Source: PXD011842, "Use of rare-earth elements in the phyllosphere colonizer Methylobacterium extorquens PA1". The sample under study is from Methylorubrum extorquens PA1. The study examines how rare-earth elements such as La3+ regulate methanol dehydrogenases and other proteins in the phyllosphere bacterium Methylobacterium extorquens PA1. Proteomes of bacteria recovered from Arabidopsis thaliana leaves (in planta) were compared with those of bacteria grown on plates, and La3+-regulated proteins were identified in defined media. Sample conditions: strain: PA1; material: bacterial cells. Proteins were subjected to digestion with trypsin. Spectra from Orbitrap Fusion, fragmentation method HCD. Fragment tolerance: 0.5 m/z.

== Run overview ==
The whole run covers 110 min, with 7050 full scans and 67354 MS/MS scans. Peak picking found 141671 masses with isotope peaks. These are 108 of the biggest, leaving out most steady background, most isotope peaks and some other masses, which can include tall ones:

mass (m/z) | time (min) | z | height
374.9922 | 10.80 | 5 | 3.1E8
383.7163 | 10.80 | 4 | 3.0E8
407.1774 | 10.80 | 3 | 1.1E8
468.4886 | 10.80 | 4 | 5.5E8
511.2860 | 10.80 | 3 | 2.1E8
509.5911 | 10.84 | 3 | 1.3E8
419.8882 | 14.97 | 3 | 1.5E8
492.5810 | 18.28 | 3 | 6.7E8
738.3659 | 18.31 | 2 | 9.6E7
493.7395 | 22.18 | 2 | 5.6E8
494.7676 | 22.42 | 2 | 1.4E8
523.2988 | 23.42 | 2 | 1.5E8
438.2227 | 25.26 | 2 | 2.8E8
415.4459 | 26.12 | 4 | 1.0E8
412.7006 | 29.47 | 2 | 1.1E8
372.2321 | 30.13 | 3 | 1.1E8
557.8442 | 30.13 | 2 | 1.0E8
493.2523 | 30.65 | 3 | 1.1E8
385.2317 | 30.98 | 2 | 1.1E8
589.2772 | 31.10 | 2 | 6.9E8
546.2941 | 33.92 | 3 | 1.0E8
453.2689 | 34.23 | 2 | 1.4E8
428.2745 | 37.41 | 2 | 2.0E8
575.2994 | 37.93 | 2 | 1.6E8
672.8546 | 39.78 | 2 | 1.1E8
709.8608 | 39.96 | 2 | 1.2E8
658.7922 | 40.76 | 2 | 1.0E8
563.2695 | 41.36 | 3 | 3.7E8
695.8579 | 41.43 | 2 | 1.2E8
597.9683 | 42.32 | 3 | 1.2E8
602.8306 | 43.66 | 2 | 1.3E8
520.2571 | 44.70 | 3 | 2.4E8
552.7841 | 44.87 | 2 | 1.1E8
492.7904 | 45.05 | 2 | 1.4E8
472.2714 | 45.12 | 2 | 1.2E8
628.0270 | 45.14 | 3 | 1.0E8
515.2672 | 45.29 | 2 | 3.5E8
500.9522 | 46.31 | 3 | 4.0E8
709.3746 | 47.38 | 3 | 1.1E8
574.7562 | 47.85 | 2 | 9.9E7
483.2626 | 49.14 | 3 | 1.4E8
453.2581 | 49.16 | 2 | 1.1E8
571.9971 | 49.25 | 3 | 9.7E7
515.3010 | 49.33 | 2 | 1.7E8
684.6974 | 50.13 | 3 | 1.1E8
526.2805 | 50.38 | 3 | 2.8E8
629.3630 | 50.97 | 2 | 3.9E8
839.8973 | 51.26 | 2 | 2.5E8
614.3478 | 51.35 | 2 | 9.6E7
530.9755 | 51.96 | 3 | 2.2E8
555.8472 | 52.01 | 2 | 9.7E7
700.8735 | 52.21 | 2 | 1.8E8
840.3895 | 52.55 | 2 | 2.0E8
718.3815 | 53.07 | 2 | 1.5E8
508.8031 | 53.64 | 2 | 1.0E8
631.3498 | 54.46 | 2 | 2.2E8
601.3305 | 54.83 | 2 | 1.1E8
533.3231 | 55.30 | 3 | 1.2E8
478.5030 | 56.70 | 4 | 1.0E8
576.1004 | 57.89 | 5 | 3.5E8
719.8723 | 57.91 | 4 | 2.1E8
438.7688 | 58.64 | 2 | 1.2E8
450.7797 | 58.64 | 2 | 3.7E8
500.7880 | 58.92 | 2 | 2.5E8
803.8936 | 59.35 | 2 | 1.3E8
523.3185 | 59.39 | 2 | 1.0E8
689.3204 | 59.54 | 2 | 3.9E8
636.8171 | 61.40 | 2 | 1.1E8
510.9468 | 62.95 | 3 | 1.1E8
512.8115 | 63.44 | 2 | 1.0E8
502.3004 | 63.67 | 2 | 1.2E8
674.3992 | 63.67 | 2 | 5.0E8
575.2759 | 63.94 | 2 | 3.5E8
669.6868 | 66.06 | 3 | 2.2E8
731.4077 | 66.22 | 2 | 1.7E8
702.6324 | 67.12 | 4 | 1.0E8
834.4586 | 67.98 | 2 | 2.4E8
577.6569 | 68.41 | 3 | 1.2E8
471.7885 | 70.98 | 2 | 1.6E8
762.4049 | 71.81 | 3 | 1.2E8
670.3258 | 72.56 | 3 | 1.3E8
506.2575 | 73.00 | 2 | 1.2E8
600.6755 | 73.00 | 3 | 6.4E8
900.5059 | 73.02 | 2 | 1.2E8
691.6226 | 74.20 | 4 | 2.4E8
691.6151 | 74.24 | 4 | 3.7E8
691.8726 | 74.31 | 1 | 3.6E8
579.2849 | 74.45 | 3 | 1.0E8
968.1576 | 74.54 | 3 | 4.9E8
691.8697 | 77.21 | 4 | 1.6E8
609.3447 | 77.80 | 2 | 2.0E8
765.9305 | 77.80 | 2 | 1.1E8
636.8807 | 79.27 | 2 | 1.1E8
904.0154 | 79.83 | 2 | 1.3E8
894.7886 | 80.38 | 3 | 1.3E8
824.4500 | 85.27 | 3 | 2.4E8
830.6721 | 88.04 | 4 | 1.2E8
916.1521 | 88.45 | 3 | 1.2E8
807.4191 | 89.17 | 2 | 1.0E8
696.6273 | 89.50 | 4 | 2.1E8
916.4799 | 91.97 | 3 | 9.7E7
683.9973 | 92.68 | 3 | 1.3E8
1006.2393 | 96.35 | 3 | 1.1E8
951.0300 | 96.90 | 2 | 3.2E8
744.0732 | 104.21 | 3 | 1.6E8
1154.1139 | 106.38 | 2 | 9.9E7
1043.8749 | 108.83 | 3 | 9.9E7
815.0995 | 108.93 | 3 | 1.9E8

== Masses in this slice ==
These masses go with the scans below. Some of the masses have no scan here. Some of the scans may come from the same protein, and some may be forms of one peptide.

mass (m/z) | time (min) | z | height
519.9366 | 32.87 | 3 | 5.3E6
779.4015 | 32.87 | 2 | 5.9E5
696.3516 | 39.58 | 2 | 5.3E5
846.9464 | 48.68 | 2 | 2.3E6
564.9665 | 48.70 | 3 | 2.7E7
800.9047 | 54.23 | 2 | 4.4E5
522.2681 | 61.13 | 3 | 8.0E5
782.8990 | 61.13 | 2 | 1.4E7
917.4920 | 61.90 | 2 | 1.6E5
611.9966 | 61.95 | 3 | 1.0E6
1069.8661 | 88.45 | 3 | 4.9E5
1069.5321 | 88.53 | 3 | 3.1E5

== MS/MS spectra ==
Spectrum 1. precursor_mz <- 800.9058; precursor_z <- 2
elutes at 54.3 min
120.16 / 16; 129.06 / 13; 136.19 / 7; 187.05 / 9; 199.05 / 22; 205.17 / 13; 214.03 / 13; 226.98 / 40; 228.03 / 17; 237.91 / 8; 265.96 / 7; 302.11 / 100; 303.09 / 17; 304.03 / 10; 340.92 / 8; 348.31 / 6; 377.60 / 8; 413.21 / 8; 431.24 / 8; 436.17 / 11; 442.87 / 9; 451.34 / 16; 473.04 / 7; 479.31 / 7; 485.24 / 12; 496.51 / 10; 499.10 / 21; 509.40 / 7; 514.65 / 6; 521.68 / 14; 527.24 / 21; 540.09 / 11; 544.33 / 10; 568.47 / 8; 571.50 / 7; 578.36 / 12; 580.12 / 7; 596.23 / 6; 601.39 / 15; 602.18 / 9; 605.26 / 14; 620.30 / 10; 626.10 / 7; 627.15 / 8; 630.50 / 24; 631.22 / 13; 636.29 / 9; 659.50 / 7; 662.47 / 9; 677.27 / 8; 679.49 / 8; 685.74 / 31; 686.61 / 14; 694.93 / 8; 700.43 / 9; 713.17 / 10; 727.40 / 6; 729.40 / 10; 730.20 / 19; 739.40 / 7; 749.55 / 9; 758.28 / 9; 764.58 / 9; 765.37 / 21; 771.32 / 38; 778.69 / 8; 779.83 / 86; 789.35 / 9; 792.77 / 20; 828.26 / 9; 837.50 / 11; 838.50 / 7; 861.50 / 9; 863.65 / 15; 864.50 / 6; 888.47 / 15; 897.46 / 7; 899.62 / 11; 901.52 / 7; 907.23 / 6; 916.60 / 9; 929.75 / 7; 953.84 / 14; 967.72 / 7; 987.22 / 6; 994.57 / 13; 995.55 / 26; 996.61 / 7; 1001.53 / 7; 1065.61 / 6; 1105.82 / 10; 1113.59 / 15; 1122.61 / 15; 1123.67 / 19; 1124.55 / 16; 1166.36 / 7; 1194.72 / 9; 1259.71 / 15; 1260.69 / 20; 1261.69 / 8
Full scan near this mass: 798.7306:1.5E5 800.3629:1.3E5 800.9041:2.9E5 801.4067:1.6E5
Annotation: 136.19: immonium Y; 214.03: b2; 451.34: a4; 479.31: b4; 527.24: y5-NH3; 544.33: y5; 601.39: y6; 630.50: y11²⁺; 685.74: b12²⁺; 730.20: y13²⁺; 764.58: y7; 837.50: b7; 838.50: b7 M+1; 863.65: y8; 864.50: y8 M+1; 994.57: y9; 1122.61: y10; 1259.71: y11
First choice: [Carbamyl]-VAQHQMVYGALQGR, moderate

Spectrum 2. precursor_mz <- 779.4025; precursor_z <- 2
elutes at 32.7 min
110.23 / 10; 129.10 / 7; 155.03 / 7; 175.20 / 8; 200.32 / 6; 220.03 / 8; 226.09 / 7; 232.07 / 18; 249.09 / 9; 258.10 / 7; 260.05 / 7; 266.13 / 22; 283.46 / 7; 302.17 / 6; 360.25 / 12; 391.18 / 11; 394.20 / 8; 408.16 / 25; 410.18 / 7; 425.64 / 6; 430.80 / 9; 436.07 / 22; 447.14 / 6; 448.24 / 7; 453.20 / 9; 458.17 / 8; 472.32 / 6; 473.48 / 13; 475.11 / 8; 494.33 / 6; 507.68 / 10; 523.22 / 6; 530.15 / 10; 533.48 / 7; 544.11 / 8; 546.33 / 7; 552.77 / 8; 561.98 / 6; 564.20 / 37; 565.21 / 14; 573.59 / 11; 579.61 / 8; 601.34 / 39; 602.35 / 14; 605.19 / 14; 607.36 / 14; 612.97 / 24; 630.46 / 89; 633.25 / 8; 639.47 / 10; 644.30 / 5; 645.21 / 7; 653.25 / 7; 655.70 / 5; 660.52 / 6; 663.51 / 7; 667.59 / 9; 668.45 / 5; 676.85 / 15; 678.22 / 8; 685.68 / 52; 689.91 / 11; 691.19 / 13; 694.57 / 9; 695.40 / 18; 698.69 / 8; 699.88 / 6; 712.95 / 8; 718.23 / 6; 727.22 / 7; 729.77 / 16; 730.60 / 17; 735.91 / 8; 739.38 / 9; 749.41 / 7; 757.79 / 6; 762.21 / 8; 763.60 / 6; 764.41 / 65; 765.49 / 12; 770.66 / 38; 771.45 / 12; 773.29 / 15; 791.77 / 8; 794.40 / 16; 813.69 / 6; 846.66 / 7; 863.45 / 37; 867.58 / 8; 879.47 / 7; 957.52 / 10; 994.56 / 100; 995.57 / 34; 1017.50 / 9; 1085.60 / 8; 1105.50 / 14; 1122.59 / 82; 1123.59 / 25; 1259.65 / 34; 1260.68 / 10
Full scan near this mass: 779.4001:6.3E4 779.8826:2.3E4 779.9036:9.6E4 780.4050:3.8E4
Annotation: 175.20: y1; 232.07: y2; 360.25: y3; 408.16: a4; 546.33: b5-H2O; 561.98: y10²⁺; 564.20: b5; 565.21: b5 M+1; 601.34: y6; 602.35: y6 M+1; 630.46: y11²⁺; 678.22: b6-NH3; 694.57: y12²⁺; 695.40: b6; 729.77: y13²⁺; 764.41: y7; 765.49: y7 M+1; 770.66: parent-H2O²⁺; 794.40: b7; 863.45: y8; 957.52: b8; 994.56: y9; 995.57: y9 M+1; 1085.60: b10; 1105.50: y10-NH3; 1122.59: y10; 1123.59: y10 M+1; 1259.65: y11; 1260.68: y11 M+1
First choice: VAQHQMVYGALQGR, very high

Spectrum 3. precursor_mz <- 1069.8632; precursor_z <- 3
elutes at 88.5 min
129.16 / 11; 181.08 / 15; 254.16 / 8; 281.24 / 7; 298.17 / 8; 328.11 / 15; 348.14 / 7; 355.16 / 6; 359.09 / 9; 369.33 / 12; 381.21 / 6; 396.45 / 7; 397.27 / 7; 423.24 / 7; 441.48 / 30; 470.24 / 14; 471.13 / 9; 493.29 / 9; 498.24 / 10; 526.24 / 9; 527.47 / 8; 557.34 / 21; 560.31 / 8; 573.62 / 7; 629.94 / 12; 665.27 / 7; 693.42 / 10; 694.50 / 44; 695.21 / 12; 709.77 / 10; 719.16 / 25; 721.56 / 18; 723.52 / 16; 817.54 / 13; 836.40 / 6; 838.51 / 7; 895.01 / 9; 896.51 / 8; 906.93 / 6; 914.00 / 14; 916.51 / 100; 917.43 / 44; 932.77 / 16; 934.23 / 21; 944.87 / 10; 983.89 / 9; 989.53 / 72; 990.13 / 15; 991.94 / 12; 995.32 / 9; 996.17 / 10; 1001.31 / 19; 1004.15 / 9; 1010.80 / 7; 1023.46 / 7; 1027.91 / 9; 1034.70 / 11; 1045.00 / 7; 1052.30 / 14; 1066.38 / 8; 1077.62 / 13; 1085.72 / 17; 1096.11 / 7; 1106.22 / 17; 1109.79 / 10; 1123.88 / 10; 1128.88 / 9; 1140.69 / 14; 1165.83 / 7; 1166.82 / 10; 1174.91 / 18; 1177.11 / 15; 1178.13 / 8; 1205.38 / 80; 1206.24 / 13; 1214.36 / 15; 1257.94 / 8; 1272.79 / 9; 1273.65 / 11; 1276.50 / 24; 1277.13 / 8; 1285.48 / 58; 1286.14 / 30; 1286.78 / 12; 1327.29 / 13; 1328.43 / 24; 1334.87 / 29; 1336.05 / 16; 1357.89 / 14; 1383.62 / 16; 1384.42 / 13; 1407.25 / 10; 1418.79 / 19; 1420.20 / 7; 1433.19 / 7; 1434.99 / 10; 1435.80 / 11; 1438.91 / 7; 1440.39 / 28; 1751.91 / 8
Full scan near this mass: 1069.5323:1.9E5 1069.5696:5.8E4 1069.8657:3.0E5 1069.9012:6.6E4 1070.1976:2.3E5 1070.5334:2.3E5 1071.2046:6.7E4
Annotation: 129.16: b2; 359.09: y3 or y6²⁺; 470.24: y4-H2O; 817.54: y7; 989.53: y27³⁺; 1066.38: b21²⁺; 1077.62: y9; 1128.88: y20²⁺; 1177.11: y21²⁺; 1205.38: y22²⁺; 1285.48: y23²⁺; 1418.79: y12
First choice: AGIPTVVC[Carbamidomethyl]GPGSIDQAHQ[Deamidated]PDEFITLDELAR, low; else AGIPTVVC[Carbamidomethyl]GPGSIDQ[Deamidated]AHQPDEFITLDELAR, low; else AGIPTVVC[Carbamidomethyl]GPGSIDQAHQPDEFITLDELAR isolated at M+1, very low

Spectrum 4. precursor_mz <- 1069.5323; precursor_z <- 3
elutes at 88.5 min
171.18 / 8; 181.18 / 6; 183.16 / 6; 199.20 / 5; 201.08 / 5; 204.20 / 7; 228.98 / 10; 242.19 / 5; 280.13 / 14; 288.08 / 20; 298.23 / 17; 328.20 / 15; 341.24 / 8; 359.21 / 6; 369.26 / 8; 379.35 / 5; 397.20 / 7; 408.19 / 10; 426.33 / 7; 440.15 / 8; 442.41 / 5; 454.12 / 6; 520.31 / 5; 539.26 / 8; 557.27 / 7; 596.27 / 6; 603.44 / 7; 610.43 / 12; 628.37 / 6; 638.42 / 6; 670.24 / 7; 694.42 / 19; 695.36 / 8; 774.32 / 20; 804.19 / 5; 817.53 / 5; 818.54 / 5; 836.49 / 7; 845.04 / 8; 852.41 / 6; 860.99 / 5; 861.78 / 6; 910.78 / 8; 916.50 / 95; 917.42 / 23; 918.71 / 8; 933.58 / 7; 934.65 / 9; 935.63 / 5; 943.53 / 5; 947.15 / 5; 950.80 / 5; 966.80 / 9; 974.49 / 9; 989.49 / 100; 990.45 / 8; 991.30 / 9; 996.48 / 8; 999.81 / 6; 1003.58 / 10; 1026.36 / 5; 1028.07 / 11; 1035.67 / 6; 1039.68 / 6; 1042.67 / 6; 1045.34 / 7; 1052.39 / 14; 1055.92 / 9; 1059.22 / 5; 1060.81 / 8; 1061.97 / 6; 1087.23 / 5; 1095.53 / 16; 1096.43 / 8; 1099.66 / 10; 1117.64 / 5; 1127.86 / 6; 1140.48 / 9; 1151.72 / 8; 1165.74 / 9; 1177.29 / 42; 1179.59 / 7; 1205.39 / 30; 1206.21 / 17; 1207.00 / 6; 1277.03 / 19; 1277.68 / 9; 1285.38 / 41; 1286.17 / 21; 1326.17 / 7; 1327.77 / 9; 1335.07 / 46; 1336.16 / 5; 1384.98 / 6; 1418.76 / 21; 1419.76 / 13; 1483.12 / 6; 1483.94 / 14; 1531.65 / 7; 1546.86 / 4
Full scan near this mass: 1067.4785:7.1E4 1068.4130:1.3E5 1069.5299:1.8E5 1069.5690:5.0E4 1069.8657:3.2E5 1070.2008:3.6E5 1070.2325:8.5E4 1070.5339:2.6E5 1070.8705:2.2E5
Annotation: 242.19: b3; 341.24: y3-H2O; 359.21: y3; 440.15: b5; 539.26: b6; 603.44: y5; 610.43: a7; 638.42: b7; 817.53: y7; 934.65: b19-H2O²⁺ or b10-H2O; 943.53: b19²⁺; 989.49: y27³⁺; 1055.92: y18²⁺; 1099.66: y19²⁺; 1205.39: y22²⁺; 1285.38: y23²⁺; 1335.07: y24²⁺; 1418.76: y12; 1419.76: y12 M+1; 1483.12: y27²⁺; 1546.86: y13
First choice: AGIPTVVC[Carbamidomethyl]GPGSIDQAHQPDEFITLDELAR, very high

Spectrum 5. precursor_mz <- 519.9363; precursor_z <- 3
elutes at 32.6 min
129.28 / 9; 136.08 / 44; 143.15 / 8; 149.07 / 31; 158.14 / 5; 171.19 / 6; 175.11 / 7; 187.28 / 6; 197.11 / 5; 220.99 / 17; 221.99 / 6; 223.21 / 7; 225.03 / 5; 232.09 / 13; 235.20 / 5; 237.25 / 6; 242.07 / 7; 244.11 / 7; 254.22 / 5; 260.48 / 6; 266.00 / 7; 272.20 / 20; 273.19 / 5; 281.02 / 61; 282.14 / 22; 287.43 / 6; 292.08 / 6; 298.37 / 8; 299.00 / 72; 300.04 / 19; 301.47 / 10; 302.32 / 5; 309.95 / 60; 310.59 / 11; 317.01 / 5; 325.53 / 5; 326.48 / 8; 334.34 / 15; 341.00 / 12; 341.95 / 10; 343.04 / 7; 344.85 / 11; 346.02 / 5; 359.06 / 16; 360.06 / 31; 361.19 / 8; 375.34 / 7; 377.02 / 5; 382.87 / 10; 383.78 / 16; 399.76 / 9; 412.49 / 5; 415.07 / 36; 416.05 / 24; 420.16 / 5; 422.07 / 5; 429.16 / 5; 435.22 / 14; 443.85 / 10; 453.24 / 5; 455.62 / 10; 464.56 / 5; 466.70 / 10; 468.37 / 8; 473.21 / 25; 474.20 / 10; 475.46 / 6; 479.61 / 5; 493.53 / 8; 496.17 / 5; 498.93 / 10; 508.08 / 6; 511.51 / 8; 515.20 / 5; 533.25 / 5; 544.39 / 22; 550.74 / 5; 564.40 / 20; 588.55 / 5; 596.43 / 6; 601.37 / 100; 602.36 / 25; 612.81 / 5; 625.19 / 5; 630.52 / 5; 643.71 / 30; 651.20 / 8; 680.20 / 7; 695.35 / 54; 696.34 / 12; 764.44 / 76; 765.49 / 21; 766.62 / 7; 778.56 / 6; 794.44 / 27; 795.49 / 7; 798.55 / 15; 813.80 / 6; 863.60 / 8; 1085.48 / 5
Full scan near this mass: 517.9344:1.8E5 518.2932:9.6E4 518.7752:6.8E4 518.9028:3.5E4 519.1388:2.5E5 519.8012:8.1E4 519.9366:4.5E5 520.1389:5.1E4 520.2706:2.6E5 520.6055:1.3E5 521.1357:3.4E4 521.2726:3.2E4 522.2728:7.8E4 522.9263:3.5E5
Same neutral mass as scan 2, at another charge and at about the same time. The peaks in common include scan 2's b10, y1, y2, y3, y6, y7, y8 and y11²⁺.
Annotation: 136.08: immonium Y; 143.15: a2; 158.14: y1-NH3; 171.19: b2; 175.11: y1; 232.09: y2; 301.47: y6²⁺; 360.06: y3; 361.19: y3 M+1; 382.87: y7²⁺; 473.21: y4; 474.20: y4 M+1; 498.93: b9-H2O²⁺; 544.39: y5; 564.40: b5; 601.37: y6; 602.36: y6 M+1; 630.52: y11²⁺; 695.35: b6; 696.34: b6 M+1; 764.44: y7; 765.49: y7 M+1; 794.44: b7; 795.49: b7 M+1; 863.60: y8; 1085.48: b10
First choice: VAQHQMVYGALQGR, very high

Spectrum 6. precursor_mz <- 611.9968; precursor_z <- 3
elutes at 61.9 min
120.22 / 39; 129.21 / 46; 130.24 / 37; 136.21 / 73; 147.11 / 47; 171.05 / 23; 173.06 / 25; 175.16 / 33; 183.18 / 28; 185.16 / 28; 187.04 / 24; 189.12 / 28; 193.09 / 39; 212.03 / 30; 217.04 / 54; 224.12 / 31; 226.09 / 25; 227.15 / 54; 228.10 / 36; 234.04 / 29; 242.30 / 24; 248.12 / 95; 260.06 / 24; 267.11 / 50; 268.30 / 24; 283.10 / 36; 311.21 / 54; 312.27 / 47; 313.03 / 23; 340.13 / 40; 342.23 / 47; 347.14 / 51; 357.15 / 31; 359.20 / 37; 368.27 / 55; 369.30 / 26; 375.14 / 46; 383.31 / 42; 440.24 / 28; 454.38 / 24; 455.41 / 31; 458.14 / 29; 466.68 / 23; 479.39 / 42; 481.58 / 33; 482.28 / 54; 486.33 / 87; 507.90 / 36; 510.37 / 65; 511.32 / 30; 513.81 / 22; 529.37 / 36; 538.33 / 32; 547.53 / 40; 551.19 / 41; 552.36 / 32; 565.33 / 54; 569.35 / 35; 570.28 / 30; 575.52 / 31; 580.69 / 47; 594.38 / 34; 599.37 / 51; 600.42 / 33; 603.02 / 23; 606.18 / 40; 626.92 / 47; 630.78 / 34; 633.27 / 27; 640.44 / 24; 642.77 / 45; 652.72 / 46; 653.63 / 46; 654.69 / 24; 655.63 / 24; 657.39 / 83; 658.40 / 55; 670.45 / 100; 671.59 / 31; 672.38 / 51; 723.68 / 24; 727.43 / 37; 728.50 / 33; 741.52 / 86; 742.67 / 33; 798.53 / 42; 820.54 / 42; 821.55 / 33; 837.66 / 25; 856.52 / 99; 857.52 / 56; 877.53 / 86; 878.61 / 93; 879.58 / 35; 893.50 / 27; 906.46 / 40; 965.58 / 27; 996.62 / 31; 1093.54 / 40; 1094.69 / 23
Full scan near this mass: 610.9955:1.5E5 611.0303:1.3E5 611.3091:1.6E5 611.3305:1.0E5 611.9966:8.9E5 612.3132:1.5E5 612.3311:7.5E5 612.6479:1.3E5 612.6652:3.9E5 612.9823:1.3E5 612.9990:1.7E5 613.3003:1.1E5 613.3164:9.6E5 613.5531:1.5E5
Annotation: 120.22: immonium F; 136.21: immonium Y; 147.11: y1; 248.12: y2; 347.14: y3; 383.31: b3; 454.38: a4; 479.39: b9²⁺; 482.28: b4; 507.90: b10²⁺; 510.37: y4; 511.32: y4 M+1; 547.53: y9²⁺; 569.35: b5; 606.18: parent-H2O³⁺; 633.27: y11²⁺; 640.44: y5-NH3; 657.39: y5; 670.45: b6; 671.59: b6 M+1; 741.52: b7; 742.67: b7 M+1; 820.54: y6; 856.52: b8; 857.52: b8 M+1; 877.53: y7; 1093.54: y9; 1094.69: y9 M+1
First choice: IRLVSTADTGYFYVTK, very high

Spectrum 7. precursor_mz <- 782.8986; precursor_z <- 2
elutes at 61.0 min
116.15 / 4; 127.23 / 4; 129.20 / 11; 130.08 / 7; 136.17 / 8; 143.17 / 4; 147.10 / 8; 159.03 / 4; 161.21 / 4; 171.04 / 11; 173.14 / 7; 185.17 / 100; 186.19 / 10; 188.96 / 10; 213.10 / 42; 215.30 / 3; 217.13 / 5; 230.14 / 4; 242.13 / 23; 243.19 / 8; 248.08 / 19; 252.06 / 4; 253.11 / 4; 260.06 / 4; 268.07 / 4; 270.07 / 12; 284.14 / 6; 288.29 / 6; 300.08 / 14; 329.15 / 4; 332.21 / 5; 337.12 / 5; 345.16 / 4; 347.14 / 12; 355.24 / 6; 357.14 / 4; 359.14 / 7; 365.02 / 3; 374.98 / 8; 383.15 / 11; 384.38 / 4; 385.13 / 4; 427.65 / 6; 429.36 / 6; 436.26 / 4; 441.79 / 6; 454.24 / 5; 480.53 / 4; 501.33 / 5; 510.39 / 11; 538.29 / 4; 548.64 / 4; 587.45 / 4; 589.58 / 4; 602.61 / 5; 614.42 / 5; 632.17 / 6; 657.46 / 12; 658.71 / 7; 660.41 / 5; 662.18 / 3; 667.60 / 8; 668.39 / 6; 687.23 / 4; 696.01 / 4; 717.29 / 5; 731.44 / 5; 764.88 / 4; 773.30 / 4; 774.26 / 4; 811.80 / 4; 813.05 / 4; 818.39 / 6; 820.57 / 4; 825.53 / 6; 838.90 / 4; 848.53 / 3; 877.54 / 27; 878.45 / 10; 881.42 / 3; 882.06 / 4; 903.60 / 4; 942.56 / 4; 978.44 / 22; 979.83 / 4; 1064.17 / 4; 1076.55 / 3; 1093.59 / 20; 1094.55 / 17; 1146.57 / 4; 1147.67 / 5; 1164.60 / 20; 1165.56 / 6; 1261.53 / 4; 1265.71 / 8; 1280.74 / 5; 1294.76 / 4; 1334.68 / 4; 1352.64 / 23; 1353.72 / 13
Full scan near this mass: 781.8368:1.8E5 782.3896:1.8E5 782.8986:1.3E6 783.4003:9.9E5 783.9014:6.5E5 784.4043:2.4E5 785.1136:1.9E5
Compared with scan 6, the neutral mass is about 269.19 Da lighter. Shared peaks include scan 6's y1, y2, y3, y4, y5, y6, y7 and y9. Moved by the same mass: scan 6's b4 to 213.10 (b2 here), b5 to 300.08 (b3 here), b8 to 587.45 (b6 here).
Annotation: 129.20: y1-H2O; 136.17: immonium Y; 147.10: y1; 185.17: a2; 213.10: b2; 230.14: y2-H2O; 248.08: y2; 300.08: b3; 347.14: y3; 383.15: b4-H2O; 454.24: b5-H2O; 510.39: y4; 587.45: b6; 657.46: y5; 820.57: y6; 877.54: y7; 878.45: y7 M+1; 978.44: y8; 1076.55: y9-NH3; 1093.59: y9; 1094.55: y9 M+1; 1146.57: y10-H2O; 1164.60: y10; 1165.56: y10 M+1; 1265.71: y11; 1334.68: y12-H2O; 1352.64: y12; 1353.72: y12 M+1
First choice: LVSTADTGYFYVTK, very high

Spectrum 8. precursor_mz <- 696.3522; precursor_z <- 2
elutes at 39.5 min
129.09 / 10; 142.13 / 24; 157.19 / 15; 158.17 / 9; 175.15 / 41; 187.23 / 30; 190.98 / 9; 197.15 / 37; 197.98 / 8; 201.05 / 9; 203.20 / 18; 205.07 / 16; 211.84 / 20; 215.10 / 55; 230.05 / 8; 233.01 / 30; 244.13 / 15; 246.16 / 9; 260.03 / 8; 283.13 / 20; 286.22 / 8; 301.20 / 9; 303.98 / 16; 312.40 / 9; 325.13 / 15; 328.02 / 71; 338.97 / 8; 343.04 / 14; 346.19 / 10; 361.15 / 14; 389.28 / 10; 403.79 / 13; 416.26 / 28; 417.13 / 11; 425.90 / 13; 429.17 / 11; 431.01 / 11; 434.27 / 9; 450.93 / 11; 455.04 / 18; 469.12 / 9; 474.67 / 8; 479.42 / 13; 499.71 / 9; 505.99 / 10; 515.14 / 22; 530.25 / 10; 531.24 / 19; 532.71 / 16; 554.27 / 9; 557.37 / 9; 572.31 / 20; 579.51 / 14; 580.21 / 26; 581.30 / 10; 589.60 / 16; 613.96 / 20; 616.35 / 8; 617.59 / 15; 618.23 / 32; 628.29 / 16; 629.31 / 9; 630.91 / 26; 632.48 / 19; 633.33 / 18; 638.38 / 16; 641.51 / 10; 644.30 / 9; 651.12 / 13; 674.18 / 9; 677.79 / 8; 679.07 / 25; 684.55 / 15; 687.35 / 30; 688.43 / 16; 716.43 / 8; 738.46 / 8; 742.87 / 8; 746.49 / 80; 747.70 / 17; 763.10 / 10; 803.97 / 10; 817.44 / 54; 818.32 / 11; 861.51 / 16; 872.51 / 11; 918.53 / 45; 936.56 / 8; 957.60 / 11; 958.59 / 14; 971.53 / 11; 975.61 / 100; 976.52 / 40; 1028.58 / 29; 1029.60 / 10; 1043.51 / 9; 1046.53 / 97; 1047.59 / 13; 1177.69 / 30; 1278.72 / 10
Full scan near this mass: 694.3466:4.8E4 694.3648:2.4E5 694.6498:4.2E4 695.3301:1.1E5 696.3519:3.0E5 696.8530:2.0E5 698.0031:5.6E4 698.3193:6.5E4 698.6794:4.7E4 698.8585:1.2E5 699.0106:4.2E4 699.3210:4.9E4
Annotation: 157.19: y1-H2O; 175.15: y1; 187.23: a2; 197.15: b2-H2O; 215.10: b2; 346.19: b3; 389.28: a4; 416.26: y3; 417.13: y3 M+1; 531.24: y4; 557.37: b6-H2O; 632.48: y5; 687.35: parent-H2O²⁺; 746.49: y6; 817.44: y7; 818.32: y7 M+1; 861.51: b9; 918.53: y8; 975.61: y9; 1028.58: y10-H2O; 1029.60: y10-H2O M+1; 1046.53: y10; 1047.59: y10 M+1; 1177.69: y11; 1278.72: y12
First choice: ITMAGTANTDQLR, very high

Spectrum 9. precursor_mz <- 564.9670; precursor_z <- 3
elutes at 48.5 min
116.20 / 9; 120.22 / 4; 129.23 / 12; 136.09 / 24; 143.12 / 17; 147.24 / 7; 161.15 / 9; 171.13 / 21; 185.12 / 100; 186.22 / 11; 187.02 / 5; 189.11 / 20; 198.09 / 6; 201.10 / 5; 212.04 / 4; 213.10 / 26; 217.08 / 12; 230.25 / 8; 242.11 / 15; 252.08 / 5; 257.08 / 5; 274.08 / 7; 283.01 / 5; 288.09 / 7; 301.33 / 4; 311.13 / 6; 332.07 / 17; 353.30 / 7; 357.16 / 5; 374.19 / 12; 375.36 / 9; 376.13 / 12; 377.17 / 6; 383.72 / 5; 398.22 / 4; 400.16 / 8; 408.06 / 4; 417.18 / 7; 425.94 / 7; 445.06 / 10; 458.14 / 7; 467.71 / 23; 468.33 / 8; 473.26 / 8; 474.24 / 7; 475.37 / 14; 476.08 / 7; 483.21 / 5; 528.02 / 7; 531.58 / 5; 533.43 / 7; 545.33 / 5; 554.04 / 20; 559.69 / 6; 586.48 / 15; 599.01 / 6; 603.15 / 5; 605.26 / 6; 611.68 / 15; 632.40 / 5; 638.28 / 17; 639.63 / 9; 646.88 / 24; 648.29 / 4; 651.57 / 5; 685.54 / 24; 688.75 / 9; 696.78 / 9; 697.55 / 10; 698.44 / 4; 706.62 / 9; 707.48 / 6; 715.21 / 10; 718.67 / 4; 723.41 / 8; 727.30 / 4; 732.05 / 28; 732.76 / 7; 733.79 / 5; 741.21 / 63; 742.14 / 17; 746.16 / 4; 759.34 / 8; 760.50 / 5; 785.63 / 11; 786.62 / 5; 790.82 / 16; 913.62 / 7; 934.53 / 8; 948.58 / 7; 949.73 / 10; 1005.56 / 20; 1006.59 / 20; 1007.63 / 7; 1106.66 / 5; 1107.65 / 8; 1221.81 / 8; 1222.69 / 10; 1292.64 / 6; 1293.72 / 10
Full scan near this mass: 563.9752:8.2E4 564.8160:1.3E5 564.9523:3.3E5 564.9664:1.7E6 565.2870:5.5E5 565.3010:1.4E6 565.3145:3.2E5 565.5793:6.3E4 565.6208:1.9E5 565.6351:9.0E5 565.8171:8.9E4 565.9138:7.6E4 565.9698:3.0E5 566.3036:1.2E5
Relative to scan 7, this peptide measures about 128.10 Da heavier. The peaks in common include that scan's b2 and y1. Moved by the same mass: that scan's y2 to 376.13 (y3 here), y3 to 475.37 (y4 here), y4 to 638.28 (y5 here), y5 to 785.63 (y6 here), y6 to 948.58 (y7 here).
Annotation: 120.22: immonium F; 136.09: immonium Y; 147.24: y1; 185.12: a2; 213.10: b2; 376.13: y3; 475.37: y4; 554.04: y9²⁺; 611.68: y10²⁺; 638.28: y5; 646.88: y11²⁺; 697.55: y12²⁺; 727.30: b8-H2O; 732.05: y13-H2O²⁺; 741.21: y13²⁺; 785.63: y6; 786.62: y6 M+1; 790.82: y14²⁺; 948.58: y7; 1005.56: y8; 1106.66: y9; 1292.64: y11
First choice: LVSTADTGYFYVTKK, very high

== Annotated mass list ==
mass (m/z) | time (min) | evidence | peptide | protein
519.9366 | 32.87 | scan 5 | VAQHQMVYGALQGR | BolA family transcriptional regulator (A0A1P8QLZ0)
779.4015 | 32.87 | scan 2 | VAQHQMVYGALQGR | BolA family transcriptional regulator (A0A1P8QLZ0)
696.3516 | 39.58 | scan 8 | ITMAGTANTDQLR | Uncharacterized protein (A0A2N9AS08)
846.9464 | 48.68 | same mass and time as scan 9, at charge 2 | LVSTADTGYFYVTKK | rpmG
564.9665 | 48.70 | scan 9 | LVSTADTGYFYVTKK | rpmG
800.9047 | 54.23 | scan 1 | [Carbamyl]-VAQHQMVYGALQGR (uncertain) | BolA family transcriptional regulator (A0A1P8QLZ0), if the peptide is right
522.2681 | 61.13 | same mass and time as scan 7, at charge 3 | LVSTADTGYFYVTK | rpmG
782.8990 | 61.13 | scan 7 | LVSTADTGYFYVTK | rpmG
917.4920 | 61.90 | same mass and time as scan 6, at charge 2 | IRLVSTADTGYFYVTK | rpmG
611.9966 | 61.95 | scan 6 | IRLVSTADTGYFYVTK | rpmG
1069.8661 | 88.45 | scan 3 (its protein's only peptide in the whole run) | AGIPTVVC[Carbamidomethyl]GPGSIDQAHQ[Deamidated]PDEFITLDELAR (modification uncertain) | argE (rests on one peptide)
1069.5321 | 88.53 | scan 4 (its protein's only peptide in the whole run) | AGIPTVVC[Carbamidomethyl]GPGSIDQAHQPDEFITLDELAR | argE (rests on one peptide)

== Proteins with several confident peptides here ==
- Scans 6, 7 and 9: 3 peptides of Large ribosomal subunit protein bL33 (rpmG, A9W3L4, Methylorubrum extorquens). These scans cover residues 9-25 of its 55 residues.